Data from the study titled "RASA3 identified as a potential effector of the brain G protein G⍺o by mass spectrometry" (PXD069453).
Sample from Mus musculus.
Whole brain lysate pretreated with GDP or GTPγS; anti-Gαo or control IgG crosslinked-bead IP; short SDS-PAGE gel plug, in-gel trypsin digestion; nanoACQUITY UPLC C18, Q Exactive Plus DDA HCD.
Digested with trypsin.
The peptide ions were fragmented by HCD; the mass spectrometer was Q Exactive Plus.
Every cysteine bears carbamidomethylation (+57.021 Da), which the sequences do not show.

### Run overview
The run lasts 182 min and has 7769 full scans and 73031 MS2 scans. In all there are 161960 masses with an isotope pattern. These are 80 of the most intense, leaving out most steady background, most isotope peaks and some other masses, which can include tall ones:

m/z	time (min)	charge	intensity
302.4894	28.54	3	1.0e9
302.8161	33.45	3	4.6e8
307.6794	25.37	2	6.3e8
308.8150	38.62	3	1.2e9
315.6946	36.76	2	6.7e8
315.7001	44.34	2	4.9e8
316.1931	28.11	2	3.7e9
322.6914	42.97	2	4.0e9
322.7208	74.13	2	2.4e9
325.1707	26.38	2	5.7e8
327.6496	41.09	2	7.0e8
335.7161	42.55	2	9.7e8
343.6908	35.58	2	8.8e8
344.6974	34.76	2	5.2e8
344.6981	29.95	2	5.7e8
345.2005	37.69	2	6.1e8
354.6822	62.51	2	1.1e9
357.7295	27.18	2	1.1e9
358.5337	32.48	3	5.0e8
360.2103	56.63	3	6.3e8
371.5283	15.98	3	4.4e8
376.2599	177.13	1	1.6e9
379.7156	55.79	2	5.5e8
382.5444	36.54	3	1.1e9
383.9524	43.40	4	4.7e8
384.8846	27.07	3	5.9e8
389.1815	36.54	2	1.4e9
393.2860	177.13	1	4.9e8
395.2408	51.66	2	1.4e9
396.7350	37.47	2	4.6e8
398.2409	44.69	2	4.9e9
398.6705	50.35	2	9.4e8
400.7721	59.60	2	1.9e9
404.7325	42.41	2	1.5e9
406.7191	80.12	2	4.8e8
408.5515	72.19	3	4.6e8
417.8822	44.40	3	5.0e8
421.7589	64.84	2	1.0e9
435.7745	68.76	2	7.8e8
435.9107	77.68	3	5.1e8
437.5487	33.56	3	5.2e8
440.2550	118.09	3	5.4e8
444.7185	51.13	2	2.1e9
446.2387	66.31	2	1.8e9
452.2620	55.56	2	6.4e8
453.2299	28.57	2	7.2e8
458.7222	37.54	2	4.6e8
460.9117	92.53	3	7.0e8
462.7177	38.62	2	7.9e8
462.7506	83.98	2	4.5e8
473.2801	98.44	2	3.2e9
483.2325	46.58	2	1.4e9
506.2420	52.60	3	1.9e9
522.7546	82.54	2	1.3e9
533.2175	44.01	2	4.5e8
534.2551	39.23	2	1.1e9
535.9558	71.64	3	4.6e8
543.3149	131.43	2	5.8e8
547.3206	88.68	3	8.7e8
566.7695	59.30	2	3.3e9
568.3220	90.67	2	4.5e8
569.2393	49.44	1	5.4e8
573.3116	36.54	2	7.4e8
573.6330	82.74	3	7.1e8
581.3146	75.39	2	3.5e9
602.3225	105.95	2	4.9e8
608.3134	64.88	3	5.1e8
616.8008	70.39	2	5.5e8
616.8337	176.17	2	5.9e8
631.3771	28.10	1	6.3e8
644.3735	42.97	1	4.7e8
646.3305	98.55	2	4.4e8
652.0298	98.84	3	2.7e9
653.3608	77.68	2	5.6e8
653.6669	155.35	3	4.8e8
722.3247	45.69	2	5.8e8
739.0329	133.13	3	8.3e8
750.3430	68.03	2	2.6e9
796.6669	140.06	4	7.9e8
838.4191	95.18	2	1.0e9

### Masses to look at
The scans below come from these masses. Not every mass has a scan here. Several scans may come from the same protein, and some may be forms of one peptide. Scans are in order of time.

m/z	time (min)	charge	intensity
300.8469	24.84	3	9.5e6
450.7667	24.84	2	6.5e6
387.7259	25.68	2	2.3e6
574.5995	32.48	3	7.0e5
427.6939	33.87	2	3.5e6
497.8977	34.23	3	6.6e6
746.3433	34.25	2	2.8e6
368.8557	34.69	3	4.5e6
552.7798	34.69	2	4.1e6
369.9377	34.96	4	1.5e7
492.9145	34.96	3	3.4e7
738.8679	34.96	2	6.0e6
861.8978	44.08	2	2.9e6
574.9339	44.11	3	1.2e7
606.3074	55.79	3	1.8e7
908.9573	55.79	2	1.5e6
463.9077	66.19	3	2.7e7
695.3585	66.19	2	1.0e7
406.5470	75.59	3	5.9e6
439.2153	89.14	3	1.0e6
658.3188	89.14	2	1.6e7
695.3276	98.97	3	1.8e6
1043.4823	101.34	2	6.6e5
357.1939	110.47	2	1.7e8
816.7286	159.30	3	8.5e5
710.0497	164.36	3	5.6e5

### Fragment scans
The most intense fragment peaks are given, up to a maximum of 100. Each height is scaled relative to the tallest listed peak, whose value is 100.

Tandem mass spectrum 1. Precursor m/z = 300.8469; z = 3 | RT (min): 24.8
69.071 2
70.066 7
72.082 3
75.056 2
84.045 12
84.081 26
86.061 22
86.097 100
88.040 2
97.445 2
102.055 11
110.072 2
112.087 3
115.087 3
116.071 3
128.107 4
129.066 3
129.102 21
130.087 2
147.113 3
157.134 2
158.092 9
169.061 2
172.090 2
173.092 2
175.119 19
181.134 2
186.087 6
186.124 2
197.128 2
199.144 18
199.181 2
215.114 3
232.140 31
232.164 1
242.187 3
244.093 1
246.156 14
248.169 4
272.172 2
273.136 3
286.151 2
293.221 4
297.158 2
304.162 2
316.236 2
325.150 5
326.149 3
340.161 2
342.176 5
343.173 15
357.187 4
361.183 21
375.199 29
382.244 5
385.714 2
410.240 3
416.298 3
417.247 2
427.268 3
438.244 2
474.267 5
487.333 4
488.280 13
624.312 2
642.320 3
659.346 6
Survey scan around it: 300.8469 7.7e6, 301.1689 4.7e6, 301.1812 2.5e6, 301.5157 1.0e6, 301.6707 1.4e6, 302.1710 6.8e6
Match: LKGQLEGR
Match probability: 99%
From: Isoform 2 of Leucine-rich repeat flightless-interacting protein 1 (Lrrfip1, Q3UZ39-2) (or a close relative)
Annotated peaks: [(86.10, "L/I immonium"), (232.14, "y2"), (84.08, "K-NH3 immonium"), (361.18, "y3"), (175.12, "y1"), (343.17, "y3-H2O"), (84.05, "E-H2O immonium"), (102.06, "E immonium"), (158.09, "y1-NH3"), (186.09, "internal-GQ"), (659.35, "y6"), (474.27, "y4"), (215.11, "y2-NH3"), (427.27, "b4"), (410.24, "b4-NH3"), (642.32, "y6-NH3"), (242.19, "b2"), (112.09, "R-NH3 immonium"), (172.09, "y3-H2O^2"), (385.71, "y7-NH3^2"), (186.12, "internal-KG")]

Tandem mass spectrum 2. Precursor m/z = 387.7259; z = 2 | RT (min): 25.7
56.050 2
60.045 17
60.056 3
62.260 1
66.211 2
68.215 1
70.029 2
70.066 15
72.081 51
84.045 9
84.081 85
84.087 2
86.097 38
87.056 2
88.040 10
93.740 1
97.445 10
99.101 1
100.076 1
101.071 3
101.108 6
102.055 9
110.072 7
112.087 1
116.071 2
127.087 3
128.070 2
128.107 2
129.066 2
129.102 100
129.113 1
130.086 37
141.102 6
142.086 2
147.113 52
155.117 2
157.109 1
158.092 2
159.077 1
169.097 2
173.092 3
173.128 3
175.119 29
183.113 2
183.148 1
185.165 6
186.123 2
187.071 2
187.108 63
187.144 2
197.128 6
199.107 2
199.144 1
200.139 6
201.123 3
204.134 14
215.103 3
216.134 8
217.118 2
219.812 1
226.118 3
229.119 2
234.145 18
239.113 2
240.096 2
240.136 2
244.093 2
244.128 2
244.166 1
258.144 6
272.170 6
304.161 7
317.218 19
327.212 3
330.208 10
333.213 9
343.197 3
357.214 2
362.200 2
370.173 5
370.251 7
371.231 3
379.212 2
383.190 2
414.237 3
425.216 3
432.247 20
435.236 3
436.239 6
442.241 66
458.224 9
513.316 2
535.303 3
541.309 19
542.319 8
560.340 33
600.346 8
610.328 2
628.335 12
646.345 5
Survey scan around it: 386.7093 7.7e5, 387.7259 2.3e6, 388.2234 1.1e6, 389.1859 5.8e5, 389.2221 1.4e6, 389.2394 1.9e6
Match: RGLDVSK
Match probability: 35%
Also possible: RGIDVSK - 15%
I/L variants: identical fragment masses.
From: Coronin-6 (Coro6, Q920M5) (or a close relative), if the peptide is right
Annotated peaks for the first candidate: [(129.10, "y1-H2O"), (84.08, "K-NH3 immonium"), (442.24, "b4"), (147.11, "y1"), (72.08, "V immonium"), (86.10, "L/I immonium"), (130.09, "y1-NH3"), (541.31, "b5"), (234.15, "y2"), (60.05, "S immonium"), (628.34, "b6"), (88.04, "D immonium"), (333.21, "y3"), (600.35, "a6"), (216.13, "y2-H2O"), (101.11, "K immonium"), (425.22, "b4-NH3"), (327.21, "b3"), (610.33, "b6-H2O"), (513.32, "a5"), (217.12, "y2-NH3"), (379.21, "precursor-NH3^2"), (129.11, "a1"), (112.09, "R-NH3 immonium")]

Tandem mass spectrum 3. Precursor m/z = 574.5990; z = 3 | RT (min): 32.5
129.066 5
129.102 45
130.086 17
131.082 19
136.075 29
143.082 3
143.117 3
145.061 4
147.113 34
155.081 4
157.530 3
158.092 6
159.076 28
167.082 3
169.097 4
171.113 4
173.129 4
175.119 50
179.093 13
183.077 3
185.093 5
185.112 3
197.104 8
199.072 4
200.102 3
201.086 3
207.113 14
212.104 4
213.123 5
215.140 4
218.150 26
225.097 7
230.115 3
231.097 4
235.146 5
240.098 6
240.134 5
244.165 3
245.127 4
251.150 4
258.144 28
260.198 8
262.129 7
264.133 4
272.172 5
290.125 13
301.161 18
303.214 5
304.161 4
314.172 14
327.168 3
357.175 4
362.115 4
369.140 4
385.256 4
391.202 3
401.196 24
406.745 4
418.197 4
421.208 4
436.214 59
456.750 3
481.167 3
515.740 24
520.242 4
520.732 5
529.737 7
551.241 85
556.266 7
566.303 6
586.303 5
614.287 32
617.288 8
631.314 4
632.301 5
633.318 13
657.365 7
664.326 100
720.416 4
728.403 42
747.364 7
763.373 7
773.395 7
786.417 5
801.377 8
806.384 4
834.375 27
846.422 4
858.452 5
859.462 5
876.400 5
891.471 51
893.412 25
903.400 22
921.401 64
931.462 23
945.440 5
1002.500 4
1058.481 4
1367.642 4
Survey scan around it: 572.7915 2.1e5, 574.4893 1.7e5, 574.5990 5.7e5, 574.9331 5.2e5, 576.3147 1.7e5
Match: SGRPSEYGSHLN[+0.9840]SSSR
Match probability: 99%
From: a variant or close relative of Isoform 2 of Leucine-rich repeat flightless-interacting protein 1 (Lrrfip1, Q3UZ39-2)
Annotated peaks: [(664.33, "y6"), (551.24, "y5"), (921.40, "b9"), (436.21, "y4"), (175.12, "y1"), (614.29, "b6"), (136.08, "Y immonium"), (834.38, "b8"), (893.41, "a9"), (401.20, "y7^2"), (903.40, "b9-H2O"), (301.16, "b3"), (197.10, "internal-SH-CO"), (801.38, "y7"), (529.74, "b10^2"), (225.10, "internal-SH"), (158.09, "y1-NH3"), (520.73, "b10-H2O^2"), (185.09, "internal-PS"), (945.44, "y9"), (251.15, "internal-HL"), (245.13, "y2-NH3"), (806.38, "a8"), (145.06, "b2"), (167.08, "internal-PS-H2O")]

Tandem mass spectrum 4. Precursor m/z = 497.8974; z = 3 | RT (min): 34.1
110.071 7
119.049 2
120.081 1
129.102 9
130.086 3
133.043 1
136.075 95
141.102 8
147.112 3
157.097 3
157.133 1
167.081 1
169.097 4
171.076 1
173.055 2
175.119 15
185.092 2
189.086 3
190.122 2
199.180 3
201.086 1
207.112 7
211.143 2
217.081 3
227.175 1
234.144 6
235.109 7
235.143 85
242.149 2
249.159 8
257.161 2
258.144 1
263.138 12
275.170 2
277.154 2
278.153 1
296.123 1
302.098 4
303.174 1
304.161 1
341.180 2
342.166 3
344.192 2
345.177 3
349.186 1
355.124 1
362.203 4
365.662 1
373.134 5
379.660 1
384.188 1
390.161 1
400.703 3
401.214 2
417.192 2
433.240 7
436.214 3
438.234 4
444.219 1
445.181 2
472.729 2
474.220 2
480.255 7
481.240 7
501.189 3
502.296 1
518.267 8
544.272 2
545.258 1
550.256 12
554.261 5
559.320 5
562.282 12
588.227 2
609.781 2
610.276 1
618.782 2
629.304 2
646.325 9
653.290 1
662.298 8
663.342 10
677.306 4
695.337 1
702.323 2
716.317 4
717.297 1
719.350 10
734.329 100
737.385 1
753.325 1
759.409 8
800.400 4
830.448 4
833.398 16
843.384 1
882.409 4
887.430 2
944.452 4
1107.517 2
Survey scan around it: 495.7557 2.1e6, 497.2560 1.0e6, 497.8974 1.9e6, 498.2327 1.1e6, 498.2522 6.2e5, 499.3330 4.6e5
Match: APSEYGSHLNSSSR
Match probability: 99%
From: Isoform 2 of Leucine-rich repeat flightless-interacting protein 1 (Lrrfip1, Q3UZ39-2) (or a close relative)
Annotated peaks: [(136.08, "Y immonium"), (175.12, "y1"), (550.26, "y5"), (663.34, "y6"), (141.10, "a2"), (662.30, "y12^2"), (110.07, "H immonium"), (554.26, "y10^2"), (944.45, "y9"), (169.10, "b2"), (800.40, "y7"), (436.21, "y4"), (400.70, "y7^2"), (1107.52, "y10"), (472.73, "y9^2"), (887.43, "y8"), (445.18, "internal-YGSH"), (609.78, "y11-H2O^2"), (474.22, "y13^3"), (618.78, "y11^2"), (653.29, "y12-H2O^2"), (349.19, "y3"), (444.22, "y8^2"), (545.26, "y10-H2O^2")]

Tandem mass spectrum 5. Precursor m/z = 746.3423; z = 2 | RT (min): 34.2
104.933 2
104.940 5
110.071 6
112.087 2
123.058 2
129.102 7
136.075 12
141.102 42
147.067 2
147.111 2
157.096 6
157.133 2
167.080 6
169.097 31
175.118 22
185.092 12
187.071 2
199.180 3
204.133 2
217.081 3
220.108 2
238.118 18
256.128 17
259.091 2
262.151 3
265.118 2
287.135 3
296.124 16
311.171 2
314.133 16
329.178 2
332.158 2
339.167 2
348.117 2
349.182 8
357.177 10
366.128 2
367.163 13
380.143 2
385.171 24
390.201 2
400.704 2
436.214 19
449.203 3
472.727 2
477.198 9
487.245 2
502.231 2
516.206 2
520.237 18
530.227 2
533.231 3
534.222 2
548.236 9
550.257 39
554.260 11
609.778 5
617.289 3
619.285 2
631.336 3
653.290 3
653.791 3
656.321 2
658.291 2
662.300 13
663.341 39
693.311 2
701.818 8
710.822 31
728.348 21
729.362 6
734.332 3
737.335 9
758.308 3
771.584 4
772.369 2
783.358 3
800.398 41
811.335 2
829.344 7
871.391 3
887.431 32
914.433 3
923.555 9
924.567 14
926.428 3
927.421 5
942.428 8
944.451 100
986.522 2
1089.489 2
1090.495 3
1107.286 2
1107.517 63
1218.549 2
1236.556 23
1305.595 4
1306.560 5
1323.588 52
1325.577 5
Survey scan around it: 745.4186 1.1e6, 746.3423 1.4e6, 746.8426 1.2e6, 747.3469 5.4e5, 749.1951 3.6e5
Same neutral mass as scan 4, in a different charge state and at about the same time. The peaks in common include scan 4's y7, y7^2, y8, y9, y9^2, y10, y10^2 and y12^2.
Match: APSEYGSHLNSSSR
Match probability: 99%
From: Isoform 2 of Leucine-rich repeat flightless-interacting protein 1 (Lrrfip1, Q3UZ39-2) (or a close relative)
Annotated peaks: [(944.45, "y9"), (1107.52, "y10"), (1323.59, "y12"), (141.10, "a2"), (800.40, "y7"), (663.34, "y6"), (550.26, "y5"), (887.43, "y8"), (710.82, "y13^2"), (169.10, "b2"), (385.17, "b4"), (1236.56, "y11"), (175.12, "y1"), (436.21, "y4"), (238.12, "b3-H2O"), (520.24, "a5"), (256.13, "b3"), (296.12, "internal-PSE-H2O"), (314.13, "internal-PSE"), (367.16, "b4-H2O"), (662.30, "y12^2"), (185.09, "internal-PS"), (136.08, "Y immonium"), (554.26, "y10^2"), (357.18, "a4"), (737.34, "precursor-H2O^2"), (477.20, "internal-PSEY"), (548.24, "b5"), (942.43, "b9"), (701.82, "y13-H2O^2"), (349.18, "y3"), (829.34, "b8"), (157.10, "internal-PS-CO"), (110.07, "H immonium"), (167.08, "internal-PS-H2O"), (1306.56, "y12-NH3"), (927.42, "y9-NH3"), (609.78, "y11-H2O^2"), (1090.50, "y10-NH3"), (262.15, "y2"), (217.08, "internal-SE"), (914.43, "a9"), (533.23, "y5-NH3"), (653.79, "y12-NH3^2"), (653.29, "y12-H2O^2"), (1218.55, "y11-H2O"), (811.34, "b8-H2O"), (400.70, "y7^2"), (472.73, "y9^2"), (530.23, "b5-H2O"), (380.14, "internal-SEY"), (332.16, "y3-NH3"), (112.09, "R-NH3 immonium")]

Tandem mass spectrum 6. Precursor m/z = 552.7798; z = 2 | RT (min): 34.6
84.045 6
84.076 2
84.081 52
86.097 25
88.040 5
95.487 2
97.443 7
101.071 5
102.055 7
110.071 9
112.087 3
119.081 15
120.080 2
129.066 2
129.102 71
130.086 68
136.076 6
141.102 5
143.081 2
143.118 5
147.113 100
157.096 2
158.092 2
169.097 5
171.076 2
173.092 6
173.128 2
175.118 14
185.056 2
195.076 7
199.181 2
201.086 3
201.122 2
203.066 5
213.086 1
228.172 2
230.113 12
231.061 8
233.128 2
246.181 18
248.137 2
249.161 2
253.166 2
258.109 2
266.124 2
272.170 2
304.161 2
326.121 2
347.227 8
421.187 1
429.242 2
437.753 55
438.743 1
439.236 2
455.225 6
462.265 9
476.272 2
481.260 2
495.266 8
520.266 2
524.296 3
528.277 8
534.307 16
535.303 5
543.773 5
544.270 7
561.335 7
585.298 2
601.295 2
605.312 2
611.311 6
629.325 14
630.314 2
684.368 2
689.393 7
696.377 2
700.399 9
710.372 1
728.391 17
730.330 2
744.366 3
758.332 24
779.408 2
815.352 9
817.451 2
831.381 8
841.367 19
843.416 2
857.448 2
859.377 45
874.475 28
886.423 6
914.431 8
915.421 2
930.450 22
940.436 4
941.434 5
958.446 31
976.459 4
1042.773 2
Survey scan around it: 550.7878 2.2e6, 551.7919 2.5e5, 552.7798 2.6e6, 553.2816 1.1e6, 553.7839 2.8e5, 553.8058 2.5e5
Match: DDLREETVK
Match probability: 99%
From: Isoform 2 of Leucine-rich repeat flightless-interacting protein 1 (Lrrfip1, Q3UZ39-2) (or a close relative)
Annotated peaks: [(147.11, "y1"), (129.10, "y1-H2O"), (130.09, "y1-NH3"), (437.75, "y7^2"), (84.08, "K-NH3 immonium"), (859.38, "b7"), (958.45, "b8"), (86.10, "L/I immonium"), (758.33, "b6"), (930.45, "a8"), (841.37, "b7-H2O"), (246.18, "y2"), (528.28, "internal-LREE"), (347.23, "y3"), (831.38, "a7"), (231.06, "b2"), (495.27, "y8^2"), (102.06, "E immonium"), (544.27, "precursor-NH3^2"), (84.05, "E-H2O immonium"), (543.77, "precursor-H2O^2"), (203.07, "a2"), (88.04, "a1"), (941.43, "b8-H2O 13C"), (940.44, "b8-H2O"), (112.09, "R-NH3 immonium"), (730.33, "a6"), (429.24, "y7-NH3^2"), (201.12, "internal-TV"), (476.27, "y4"), (173.13, "internal-TV-CO"), (228.17, "y2-H2O"), (605.31, "y5"), (421.19, "b7-H2O^2")]

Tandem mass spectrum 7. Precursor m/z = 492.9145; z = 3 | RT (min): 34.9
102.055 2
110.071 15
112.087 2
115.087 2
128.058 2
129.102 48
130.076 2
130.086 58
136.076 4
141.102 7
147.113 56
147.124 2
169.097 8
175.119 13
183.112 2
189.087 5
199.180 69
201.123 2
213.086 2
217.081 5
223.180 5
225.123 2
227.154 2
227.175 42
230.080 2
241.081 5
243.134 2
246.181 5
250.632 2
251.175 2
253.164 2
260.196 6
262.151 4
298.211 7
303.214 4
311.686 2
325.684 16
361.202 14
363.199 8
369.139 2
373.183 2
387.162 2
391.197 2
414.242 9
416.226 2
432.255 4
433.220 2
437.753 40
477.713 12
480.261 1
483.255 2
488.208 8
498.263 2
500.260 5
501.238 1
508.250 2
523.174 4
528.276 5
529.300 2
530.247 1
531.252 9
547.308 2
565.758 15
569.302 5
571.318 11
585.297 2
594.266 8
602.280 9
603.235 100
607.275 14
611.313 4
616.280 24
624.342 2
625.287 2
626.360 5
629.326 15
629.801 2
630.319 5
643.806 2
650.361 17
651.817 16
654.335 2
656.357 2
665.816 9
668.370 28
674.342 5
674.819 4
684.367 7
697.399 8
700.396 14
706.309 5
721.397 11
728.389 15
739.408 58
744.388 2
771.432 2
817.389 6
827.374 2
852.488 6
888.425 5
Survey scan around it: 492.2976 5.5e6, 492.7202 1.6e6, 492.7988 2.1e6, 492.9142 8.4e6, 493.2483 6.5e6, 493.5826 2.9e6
Compared with scan 6, this peptide measures about 372.18 Da heavier. Recurring here: scan 6's y1, y2 and y7^2. Moved by the same mass: scan 6's b2 to 603.24 (b5 here).
Match: SERDDLREETVK
Match probability: 99%
From: Isoform 2 of Leucine-rich repeat flightless-interacting protein 1 (Lrrfip1, Q3UZ39-2) (or a close relative)
Annotated peaks: [(603.24, "b5"), (130.09, "y1-NH3"), (147.11, "y1"), (129.10, "y1-H2O"), (437.75, "y7^2"), (616.28, "b10^2"), (565.76, "b9^2"), (607.28, "b10-H2O^2"), (665.82, "b11^2"), (488.21, "b4"), (189.09, "a2"), (217.08, "b2"), (528.28, "internal-LREE"), (246.18, "y2"), (102.06, "E immonium"), (373.18, "b3"), (387.16, "internal-RDD"), (744.39, "y6-NH3"), (112.09, "R-NH3 immonium"), (501.24, "b8^2")]

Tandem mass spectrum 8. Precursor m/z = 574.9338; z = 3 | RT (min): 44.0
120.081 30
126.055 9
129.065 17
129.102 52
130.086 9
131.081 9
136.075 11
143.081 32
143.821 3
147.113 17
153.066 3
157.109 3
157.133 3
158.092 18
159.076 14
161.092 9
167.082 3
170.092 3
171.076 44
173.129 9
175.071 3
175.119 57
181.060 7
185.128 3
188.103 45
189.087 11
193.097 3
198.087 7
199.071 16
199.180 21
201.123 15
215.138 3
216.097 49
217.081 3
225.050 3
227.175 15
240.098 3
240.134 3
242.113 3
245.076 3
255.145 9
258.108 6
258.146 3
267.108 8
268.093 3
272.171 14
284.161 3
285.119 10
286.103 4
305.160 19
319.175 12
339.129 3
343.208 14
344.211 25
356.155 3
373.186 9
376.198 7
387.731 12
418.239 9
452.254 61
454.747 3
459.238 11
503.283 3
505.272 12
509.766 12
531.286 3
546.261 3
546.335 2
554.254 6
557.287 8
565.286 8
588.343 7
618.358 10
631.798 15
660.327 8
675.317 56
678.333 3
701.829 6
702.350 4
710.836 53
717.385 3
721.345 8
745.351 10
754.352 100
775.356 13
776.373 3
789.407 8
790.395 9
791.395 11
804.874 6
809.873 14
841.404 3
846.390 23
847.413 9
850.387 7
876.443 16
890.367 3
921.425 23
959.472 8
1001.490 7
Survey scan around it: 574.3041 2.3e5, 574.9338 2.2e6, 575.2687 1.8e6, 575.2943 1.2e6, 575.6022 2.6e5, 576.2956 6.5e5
Match: NTSASDEDERLSVGSR
Match probability: 99%
From: Isoform 2 of Leucine-rich repeat flightless-interacting protein 1 (Lrrfip1, Q3UZ39-2) (or a close relative)
Annotated peaks: [(754.35, "y14^2"), (452.25, "y8^2"), (175.12, "y1"), (675.32, "y12^2"), (710.84, "y13^2"), (216.10, "b2"), (188.10, "a2"), (171.08, "internal-TS-H2O"), (158.09, "y1-NH3"), (199.07, "b2-NH3"), (201.12, "internal-LS"), (631.80, "y11^2"), (159.08, "internal-SA"), (505.27, "y5"), (387.73, "y7^2"), (509.77, "y9^2"), (319.18, "y3"), (189.09, "internal-TS"), (618.36, "y6"), (745.35, "y14-H2O^2"), (285.12, "b3-H2O"), (131.08, "internal-SA-CO"), (173.13, "internal-LS-CO"), (418.24, "y4"), (161.09, "internal-TS-CO"), (565.29, "y10-H2O^2"), (198.09, "b2-H2O"), (1001.49, "y9-NH3"), (804.87, "y15^2"), (701.83, "y13-H2O^2"), (286.10, "b3-NH3"), (356.16, "b4-H2O"), (157.11, "y1-H2O"), (245.08, "internal-DE"), (217.08, "internal-DE-CO")]

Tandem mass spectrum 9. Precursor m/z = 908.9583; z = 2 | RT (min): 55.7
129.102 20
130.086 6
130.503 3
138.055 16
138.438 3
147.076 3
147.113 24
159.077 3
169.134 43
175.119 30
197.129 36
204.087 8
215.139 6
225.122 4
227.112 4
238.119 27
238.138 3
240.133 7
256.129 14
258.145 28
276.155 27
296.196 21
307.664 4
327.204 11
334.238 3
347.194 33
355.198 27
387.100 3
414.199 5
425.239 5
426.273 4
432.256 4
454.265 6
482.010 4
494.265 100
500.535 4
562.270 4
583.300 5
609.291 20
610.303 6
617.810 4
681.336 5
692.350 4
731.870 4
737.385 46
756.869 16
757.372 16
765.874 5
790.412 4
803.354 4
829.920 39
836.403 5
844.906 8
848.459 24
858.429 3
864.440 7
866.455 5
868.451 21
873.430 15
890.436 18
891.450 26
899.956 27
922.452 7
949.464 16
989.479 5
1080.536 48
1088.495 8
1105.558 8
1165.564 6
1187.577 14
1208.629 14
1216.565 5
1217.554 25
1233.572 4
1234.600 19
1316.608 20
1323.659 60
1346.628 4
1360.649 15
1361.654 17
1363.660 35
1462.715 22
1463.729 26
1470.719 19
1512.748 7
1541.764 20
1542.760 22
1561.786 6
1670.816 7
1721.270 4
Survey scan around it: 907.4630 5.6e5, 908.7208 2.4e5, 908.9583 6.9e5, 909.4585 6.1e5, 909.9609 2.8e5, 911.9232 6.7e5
Match: ASPVVEERPDKDFAEK
Match probability: 99%
From: Isoform 2 of Leucine-rich repeat flightless-interacting protein 1 (Lrrfip1, Q3UZ39-2) (or a close relative)
Annotated peaks: [(494.27, "y4"), (1323.66, "b12"), (1080.54, "b10"), (737.39, "y6"), (169.13, "internal-PV-CO"), (829.92, "y14^2"), (197.13, "internal-PV"), (1363.66, "y11"), (347.19, "y3"), (258.15, "y2-H2O"), (355.20, "b4"), (276.16, "y2"), (238.12, "b3-H2O"), (899.96, "precursor-H2O^2"), (1463.73, "y12 13C"), (147.11, "y1"), (1462.72, "y12"), (1542.76, "b14 13C"), (868.45, "b8"), (296.20, "internal-PVV"), (1541.76, "b14"), (609.29, "y5"), (129.10, "y1-H2O"), (1234.60, "y10"), (1470.72, "b13"), (949.46, "y8"), (873.43, "y15^2"), (256.13, "b3"), (1208.63, "b11"), (327.20, "a4"), (1105.56, "y9"), (1670.82, "b15"), (864.44, "y15-H2O^2"), (130.09, "y1-NH3"), (454.27, "b5"), (1561.79, "y13"), (425.24, "internal-PVVE"), (583.30, "b6"), (617.81, "y10^2"), (731.87, "y12^2"), (1346.63, "y11-NH3"), (426.27, "a5"), (159.08, "b2")]

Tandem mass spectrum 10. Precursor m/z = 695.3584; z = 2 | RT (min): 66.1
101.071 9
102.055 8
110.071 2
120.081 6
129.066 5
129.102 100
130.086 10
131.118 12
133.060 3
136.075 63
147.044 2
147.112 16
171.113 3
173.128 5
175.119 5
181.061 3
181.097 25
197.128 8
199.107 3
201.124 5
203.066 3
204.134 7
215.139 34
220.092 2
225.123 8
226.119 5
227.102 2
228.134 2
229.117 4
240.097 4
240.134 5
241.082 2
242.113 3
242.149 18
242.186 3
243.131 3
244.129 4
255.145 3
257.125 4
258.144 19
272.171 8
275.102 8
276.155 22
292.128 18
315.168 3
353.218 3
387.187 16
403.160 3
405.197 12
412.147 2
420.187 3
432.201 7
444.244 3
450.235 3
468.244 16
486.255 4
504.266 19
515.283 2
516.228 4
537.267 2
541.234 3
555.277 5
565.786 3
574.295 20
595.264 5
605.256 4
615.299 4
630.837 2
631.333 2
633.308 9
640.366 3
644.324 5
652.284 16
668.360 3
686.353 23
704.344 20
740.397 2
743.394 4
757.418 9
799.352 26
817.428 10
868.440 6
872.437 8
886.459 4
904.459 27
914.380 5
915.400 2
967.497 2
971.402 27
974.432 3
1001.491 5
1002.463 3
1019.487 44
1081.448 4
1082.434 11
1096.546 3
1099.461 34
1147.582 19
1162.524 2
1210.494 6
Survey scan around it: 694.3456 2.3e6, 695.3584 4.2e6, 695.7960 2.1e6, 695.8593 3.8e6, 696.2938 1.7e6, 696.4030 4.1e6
Match: EIKDSLAEVEEK
Match probability: 99%
From: a variant or close relative of Isoform 2 of Leucine-rich repeat flightless-interacting protein 1 (Lrrfip1, Q3UZ39-2)
Annotated peaks: [(129.10, "y1-H2O"), (1019.49, "y9"), (215.14, "a2"), (904.46, "y8"), (686.35, "precursor-H2O^2"), (276.16, "y2"), (574.30, "y10^2"), (704.34, "y6"), (258.14, "y2-H2O"), (504.27, "y4"), (1147.58, "y10"), (147.11, "y1"), (468.24, "b4-H2O"), (387.19, "y3-H2O"), (405.20, "y3"), (130.09, "y1-NH3"), (817.43, "y7"), (633.31, "y5"), (225.12, "b2-H2O"), (102.06, "a1"), (868.44, "b8-H2O"), (555.28, "b5-H2O"), (201.12, "internal-SL"), (173.13, "internal-SL-CO"), (486.26, "b4"), (229.12, "internal-EV"), (615.30, "y5-H2O"), (244.13, "internal-KD"), (243.13, "b2"), (1002.46, "y9-NH3"), (565.79, "y10-NH3^2"), (444.24, "internal-IKDS"), (242.19, "internal-IK"), (203.07, "internal-DS"), (668.36, "b6-H2O"), (353.22, "b3-H2O"), (1096.55, "b10-H2O"), (630.84, "y11^2")]

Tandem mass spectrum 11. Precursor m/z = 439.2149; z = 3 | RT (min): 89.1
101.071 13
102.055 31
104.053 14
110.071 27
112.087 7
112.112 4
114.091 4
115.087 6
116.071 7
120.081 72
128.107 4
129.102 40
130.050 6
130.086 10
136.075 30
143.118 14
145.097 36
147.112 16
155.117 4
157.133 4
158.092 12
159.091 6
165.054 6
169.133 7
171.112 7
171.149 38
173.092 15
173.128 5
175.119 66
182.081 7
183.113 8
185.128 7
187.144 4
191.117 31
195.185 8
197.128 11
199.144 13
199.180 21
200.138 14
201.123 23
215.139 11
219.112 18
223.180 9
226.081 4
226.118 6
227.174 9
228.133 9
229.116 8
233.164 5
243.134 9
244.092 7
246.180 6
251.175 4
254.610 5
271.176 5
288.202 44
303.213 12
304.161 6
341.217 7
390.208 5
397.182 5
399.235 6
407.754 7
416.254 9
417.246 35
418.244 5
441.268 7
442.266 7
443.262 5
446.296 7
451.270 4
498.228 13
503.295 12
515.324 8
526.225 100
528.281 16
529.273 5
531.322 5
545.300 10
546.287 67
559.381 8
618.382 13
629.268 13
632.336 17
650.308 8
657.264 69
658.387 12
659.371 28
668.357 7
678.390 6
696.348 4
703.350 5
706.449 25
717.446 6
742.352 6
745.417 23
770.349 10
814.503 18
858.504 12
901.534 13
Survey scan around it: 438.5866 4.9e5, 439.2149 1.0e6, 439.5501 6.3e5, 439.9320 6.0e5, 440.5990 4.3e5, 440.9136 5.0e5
Match: [-17.0265]-QREEMLEEIR
Match probability: 99%
From: Isoform 2 of Leucine-rich repeat flightless-interacting protein 1 (Lrrfip1, Q3UZ39-2) (or a close relative)
Annotated peaks: [(526.23, "b4"), (657.26, "b5"), (546.29, "y4"), (175.12, "y1"), (288.20, "y2"), (417.25, "y3"), (102.06, "E immonium"), (659.37, "y5"), (528.28, "y4-H2O"), (104.05, "M immonium"), (629.27, "a5"), (101.07, "Q immonium"), (498.23, "a4"), (158.09, "y1-NH3"), (770.35, "b6"), (112.09, "R-NH3 immonium"), (399.24, "y3-H2O"), (742.35, "a6"), (271.18, "y2-NH3"), (397.18, "b3"), (254.61, "b4-H2O^2")]

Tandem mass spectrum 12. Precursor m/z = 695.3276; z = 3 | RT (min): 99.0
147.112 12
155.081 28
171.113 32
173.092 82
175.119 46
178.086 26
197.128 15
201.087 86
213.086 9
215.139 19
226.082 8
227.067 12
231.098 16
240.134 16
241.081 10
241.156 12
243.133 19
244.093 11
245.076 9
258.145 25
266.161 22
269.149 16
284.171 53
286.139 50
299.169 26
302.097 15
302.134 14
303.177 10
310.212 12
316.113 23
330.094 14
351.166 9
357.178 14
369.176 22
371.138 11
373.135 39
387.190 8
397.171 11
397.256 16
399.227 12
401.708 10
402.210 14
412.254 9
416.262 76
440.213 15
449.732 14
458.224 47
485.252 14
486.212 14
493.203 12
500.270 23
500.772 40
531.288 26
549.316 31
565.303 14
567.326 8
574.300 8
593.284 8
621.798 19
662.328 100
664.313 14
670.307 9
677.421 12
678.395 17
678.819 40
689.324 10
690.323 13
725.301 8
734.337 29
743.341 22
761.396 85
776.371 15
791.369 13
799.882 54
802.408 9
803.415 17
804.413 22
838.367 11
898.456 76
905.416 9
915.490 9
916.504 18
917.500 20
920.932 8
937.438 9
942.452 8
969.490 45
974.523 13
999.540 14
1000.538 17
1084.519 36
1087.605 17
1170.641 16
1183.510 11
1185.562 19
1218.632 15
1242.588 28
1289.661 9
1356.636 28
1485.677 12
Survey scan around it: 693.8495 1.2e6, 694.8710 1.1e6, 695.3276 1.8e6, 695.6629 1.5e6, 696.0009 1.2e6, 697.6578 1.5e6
Match: AEDGILENGTDAHVMDLQR
Match probability: 99%
From: Isoform 2 of Leucine-rich repeat flightless-interacting protein 1 (Lrrfip1, Q3UZ39-2) (or a close relative)
Annotated peaks: [(662.33, "y5"), (201.09, "b2"), (761.40, "y6"), (173.09, "a2"), (416.26, "y3"), (898.46, "y7"), (799.88, "y14^2"), (286.14, "internal-DGI"), (175.12, "y1"), (969.49, "y8"), (678.82, "y12^2"), (373.14, "b4"), (1084.52, "y9"), (171.11, "internal-GI"), (734.34, "y13-H2O^2"), (1242.59, "y11"), (1356.64, "y12"), (531.29, "y4"), (316.11, "b3"), (743.34, "y13^2"), (621.80, "y11^2"), (215.14, "internal-LE-CO"), (243.13, "internal-LE"), (1185.56, "y10"), (302.10, "internal-EDG"), (357.18, "internal-LEN"), (449.73, "y7^2"), (485.25, "y8^2"), (791.37, "y14-NH3^2"), (227.07, "internal-ED-H2O"), (1485.68, "y13"), (244.09, "internal-EN"), (303.18, "y2"), (689.32, "precursor-H2O^3"), (245.08, "internal-ED"), (670.31, "y12-NH3^2"), (593.28, "y10^2"), (226.08, "internal-EN-H2O"), (942.45, "y17^2")]

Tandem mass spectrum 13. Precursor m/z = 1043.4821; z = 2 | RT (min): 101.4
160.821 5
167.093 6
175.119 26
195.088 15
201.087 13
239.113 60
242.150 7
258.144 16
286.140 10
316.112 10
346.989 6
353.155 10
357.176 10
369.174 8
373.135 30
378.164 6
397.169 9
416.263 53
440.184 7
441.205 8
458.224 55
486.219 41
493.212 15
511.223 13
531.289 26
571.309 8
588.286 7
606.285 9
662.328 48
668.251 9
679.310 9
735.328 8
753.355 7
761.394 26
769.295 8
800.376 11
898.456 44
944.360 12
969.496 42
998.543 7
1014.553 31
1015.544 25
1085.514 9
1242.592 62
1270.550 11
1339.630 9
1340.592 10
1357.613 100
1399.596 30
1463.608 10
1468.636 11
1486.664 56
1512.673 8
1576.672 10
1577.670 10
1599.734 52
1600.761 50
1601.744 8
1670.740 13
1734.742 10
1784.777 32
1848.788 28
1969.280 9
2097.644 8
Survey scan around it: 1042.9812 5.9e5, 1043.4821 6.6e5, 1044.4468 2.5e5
Match: AEDGILEN[+0.9840]GTDAHVMDLQR at M+1
Match probability: 90%
From: Isoform 2 of Leucine-rich repeat flightless-interacting protein 1 (Lrrfip1, Q3UZ39-2) (or a close relative)
Annotated peaks: [(1357.61, "y12"), (1242.59, "y11"), (1486.66, "y13"), (458.22, "a5"), (416.26, "y3"), (1599.73, "y14"), (662.33, "y5"), (898.46, "y7"), (969.50, "y8"), (486.22, "b5"), (373.14, "b4"), (761.39, "y6"), (531.29, "y4"), (175.12, "y1"), (201.09, "b2"), (800.38, "y14^2"), (1468.64, "y13-H2O"), (286.14, "internal-DGI"), (1340.59, "y12-NH3"), (357.18, "internal-DLQ"), (316.11, "b3"), (679.31, "y12^2"), (735.33, "y13-NH3^2"), (242.15, "internal-LQ")]

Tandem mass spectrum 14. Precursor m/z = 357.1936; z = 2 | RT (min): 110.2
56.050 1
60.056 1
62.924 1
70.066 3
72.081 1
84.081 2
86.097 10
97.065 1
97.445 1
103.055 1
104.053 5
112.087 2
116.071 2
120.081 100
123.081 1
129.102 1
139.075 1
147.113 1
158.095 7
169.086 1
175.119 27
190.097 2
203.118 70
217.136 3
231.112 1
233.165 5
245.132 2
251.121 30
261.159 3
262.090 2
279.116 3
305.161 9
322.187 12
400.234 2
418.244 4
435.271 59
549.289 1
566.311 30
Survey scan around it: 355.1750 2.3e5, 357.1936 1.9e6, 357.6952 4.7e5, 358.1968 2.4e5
Match: none found

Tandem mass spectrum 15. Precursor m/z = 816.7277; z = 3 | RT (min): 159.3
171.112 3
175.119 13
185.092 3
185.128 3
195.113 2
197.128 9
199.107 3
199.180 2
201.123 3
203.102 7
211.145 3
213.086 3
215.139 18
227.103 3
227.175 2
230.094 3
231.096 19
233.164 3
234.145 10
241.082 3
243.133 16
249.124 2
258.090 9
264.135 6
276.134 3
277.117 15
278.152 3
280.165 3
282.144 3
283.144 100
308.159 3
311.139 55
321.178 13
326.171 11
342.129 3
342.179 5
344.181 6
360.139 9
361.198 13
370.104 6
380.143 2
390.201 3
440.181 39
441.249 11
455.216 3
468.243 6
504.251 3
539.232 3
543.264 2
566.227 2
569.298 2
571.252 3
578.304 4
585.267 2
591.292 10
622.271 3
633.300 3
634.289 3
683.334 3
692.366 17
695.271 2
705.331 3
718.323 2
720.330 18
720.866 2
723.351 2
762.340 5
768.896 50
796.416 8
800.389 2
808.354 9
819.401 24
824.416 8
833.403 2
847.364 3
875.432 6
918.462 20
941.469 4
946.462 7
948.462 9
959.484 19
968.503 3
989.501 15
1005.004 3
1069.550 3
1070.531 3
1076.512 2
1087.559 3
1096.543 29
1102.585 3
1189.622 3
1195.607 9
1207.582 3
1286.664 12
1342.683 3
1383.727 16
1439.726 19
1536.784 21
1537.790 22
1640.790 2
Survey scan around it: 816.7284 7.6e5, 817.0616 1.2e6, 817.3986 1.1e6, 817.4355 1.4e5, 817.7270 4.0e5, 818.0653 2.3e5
Match: YFEITEEPPFVHYLNTFSSK
Match probability: 99%
From: Coronin-6 (Coro6, Q920M5)
Annotated peaks: [(283.14, "a2"), (311.14, "b2"), (768.90, "y13^2"), (440.18, "b3"), (1096.54, "y9"), (1537.79, "y13 13C"), (1536.78, "y13"), (959.48, "y8"), (1439.73, "y12"), (231.10, "internal-TE"), (215.14, "internal-IT"), (243.13, "internal-EI"), (277.12, "internal-FE"), (321.18, "y3"), (441.25, "internal-PPFV"), (326.17, "internal-EIT-H2O"), (234.15, "y2"), (948.46, "y16^2"), (360.14, "internal-TEE"), (197.13, "internal-IT-H2O"), (1195.61, "y10"), (824.42, "y14-H2O^2"), (796.42, "y7"), (203.10, "internal-TE-CO"), (468.24, "y4"), (344.18, "internal-EIT"), (342.18, "internal-PPF"), (578.30, "internal-PPFVH"), (941.47, "y8-H2O"), (683.33, "y6"), (227.10, "internal-EP"), (213.09, "internal-TE-H2O"), (199.11, "internal-EP-CO"), (342.13, "internal-TEE-H2O"), (1005.00, "y17^2"), (390.20, "y7-NH3^2"), (1342.68, "y11"), (195.11, "internal-PP"), (249.12, "internal-TF"), (569.30, "y5")]

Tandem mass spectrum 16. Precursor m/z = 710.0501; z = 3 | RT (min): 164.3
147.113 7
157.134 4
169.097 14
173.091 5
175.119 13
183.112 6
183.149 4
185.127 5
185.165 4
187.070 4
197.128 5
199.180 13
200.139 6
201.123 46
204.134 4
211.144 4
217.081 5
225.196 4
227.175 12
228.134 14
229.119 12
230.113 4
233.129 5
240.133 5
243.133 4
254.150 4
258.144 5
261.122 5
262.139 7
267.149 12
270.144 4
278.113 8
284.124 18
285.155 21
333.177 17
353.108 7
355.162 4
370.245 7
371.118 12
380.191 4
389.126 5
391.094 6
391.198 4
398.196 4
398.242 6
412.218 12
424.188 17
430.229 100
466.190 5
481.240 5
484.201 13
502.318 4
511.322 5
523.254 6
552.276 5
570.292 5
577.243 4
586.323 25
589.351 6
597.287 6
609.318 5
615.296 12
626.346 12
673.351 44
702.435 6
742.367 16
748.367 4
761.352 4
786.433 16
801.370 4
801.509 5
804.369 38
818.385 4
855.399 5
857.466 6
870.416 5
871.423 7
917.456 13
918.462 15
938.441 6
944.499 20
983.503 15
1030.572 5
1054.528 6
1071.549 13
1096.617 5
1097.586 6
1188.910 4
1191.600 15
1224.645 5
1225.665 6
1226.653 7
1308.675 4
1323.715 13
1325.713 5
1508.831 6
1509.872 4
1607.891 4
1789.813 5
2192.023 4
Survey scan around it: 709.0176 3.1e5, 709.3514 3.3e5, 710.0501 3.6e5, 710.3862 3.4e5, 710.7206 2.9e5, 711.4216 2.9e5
Match: IGNILDLCTALSALSGVPADK
Match probability: 99%
From: Ubiquitin carboxyl-terminal hydrolase 15 (Usp15, Q8R5H1)
Annotated peaks: [(430.23, "y4"), (673.35, "y7"), (586.32, "y6"), (285.16, "b3"), (944.50, "y10"), (284.12, "internal-PAD"), (333.18, "y3"), (786.43, "y8"), (1071.55, "b10"), (412.22, "y4-H2O"), (626.35, "b6"), (147.11, "y1"), (262.14, "y2"), (370.25, "a4"), (857.47, "y9"), (1054.53, "b10-NH3"), (398.24, "b4"), (258.14, "internal-LSG"), (609.32, "b6-NH3"), (511.32, "b5"), (240.13, "internal-LSG-H2O"), (254.15, "internal-GVP")]

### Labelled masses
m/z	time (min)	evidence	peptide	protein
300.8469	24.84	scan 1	LKGQLEGR	Lrrfip1 (or a close relative)
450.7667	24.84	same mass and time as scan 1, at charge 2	LKGQLEGR	Lrrfip1 (or a close relative)
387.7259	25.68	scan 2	RGLDVSK (only a guess)	Coro6 (or a close relative), if the peptide is right
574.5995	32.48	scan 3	SGRPSEYGSHLN[+0.9840]SSSR	a variant or close relative of Lrrfip1
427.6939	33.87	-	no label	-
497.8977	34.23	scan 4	APSEYGSHLNSSSR	Lrrfip1 (or a close relative)
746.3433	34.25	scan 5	APSEYGSHLNSSSR	Lrrfip1 (or a close relative)
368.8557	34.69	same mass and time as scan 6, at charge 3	DDLREETVK	Lrrfip1 (or a close relative)
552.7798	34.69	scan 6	DDLREETVK	Lrrfip1 (or a close relative)
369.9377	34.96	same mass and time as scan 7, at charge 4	SERDDLREETVK	Lrrfip1 (or a close relative)
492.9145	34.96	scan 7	SERDDLREETVK	Lrrfip1 (or a close relative)
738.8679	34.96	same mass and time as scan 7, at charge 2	SERDDLREETVK	Lrrfip1 (or a close relative)
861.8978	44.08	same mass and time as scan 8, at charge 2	NTSASDEDERLSVGSR	Lrrfip1 (or a close relative)
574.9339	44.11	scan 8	NTSASDEDERLSVGSR	Lrrfip1 (or a close relative)
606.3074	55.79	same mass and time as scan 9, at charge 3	ASPVVEERPDKDFAEK	Lrrfip1 (or a close relative)
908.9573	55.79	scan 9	ASPVVEERPDKDFAEK	Lrrfip1 (or a close relative)
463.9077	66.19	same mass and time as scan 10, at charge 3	EIKDSLAEVEEK	a variant or close relative of Lrrfip1
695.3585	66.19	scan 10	EIKDSLAEVEEK	a variant or close relative of Lrrfip1
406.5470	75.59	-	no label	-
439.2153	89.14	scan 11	[-17.0265]-QREEMLEEIR	Lrrfip1 (or a close relative)
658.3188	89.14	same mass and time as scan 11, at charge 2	[-17.0265]-QREEMLEEIR	Lrrfip1 (or a close relative)
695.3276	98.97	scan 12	AEDGILENGTDAHVMDLQR	Lrrfip1 (or a close relative)
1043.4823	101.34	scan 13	AEDGILEN[+0.9840]GTDAHVMDLQR at M+1	Lrrfip1 (or a close relative)
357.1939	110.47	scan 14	no label	-
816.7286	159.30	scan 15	YFEITEEPPFVHYLNTFSSK	Coro6
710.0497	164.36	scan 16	IGNILDLCTALSALSGVPADK	Usp15

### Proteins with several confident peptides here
- Scans 1, 3, 4, 5, 6, 7, 8, 9, 10, 11, 12 and 13: 10 peptides of Isoform 2 of Leucine-rich repeat flightless-interacting protein 1 (Lrrfip1, Q3UZ39-2) or of its close relatives.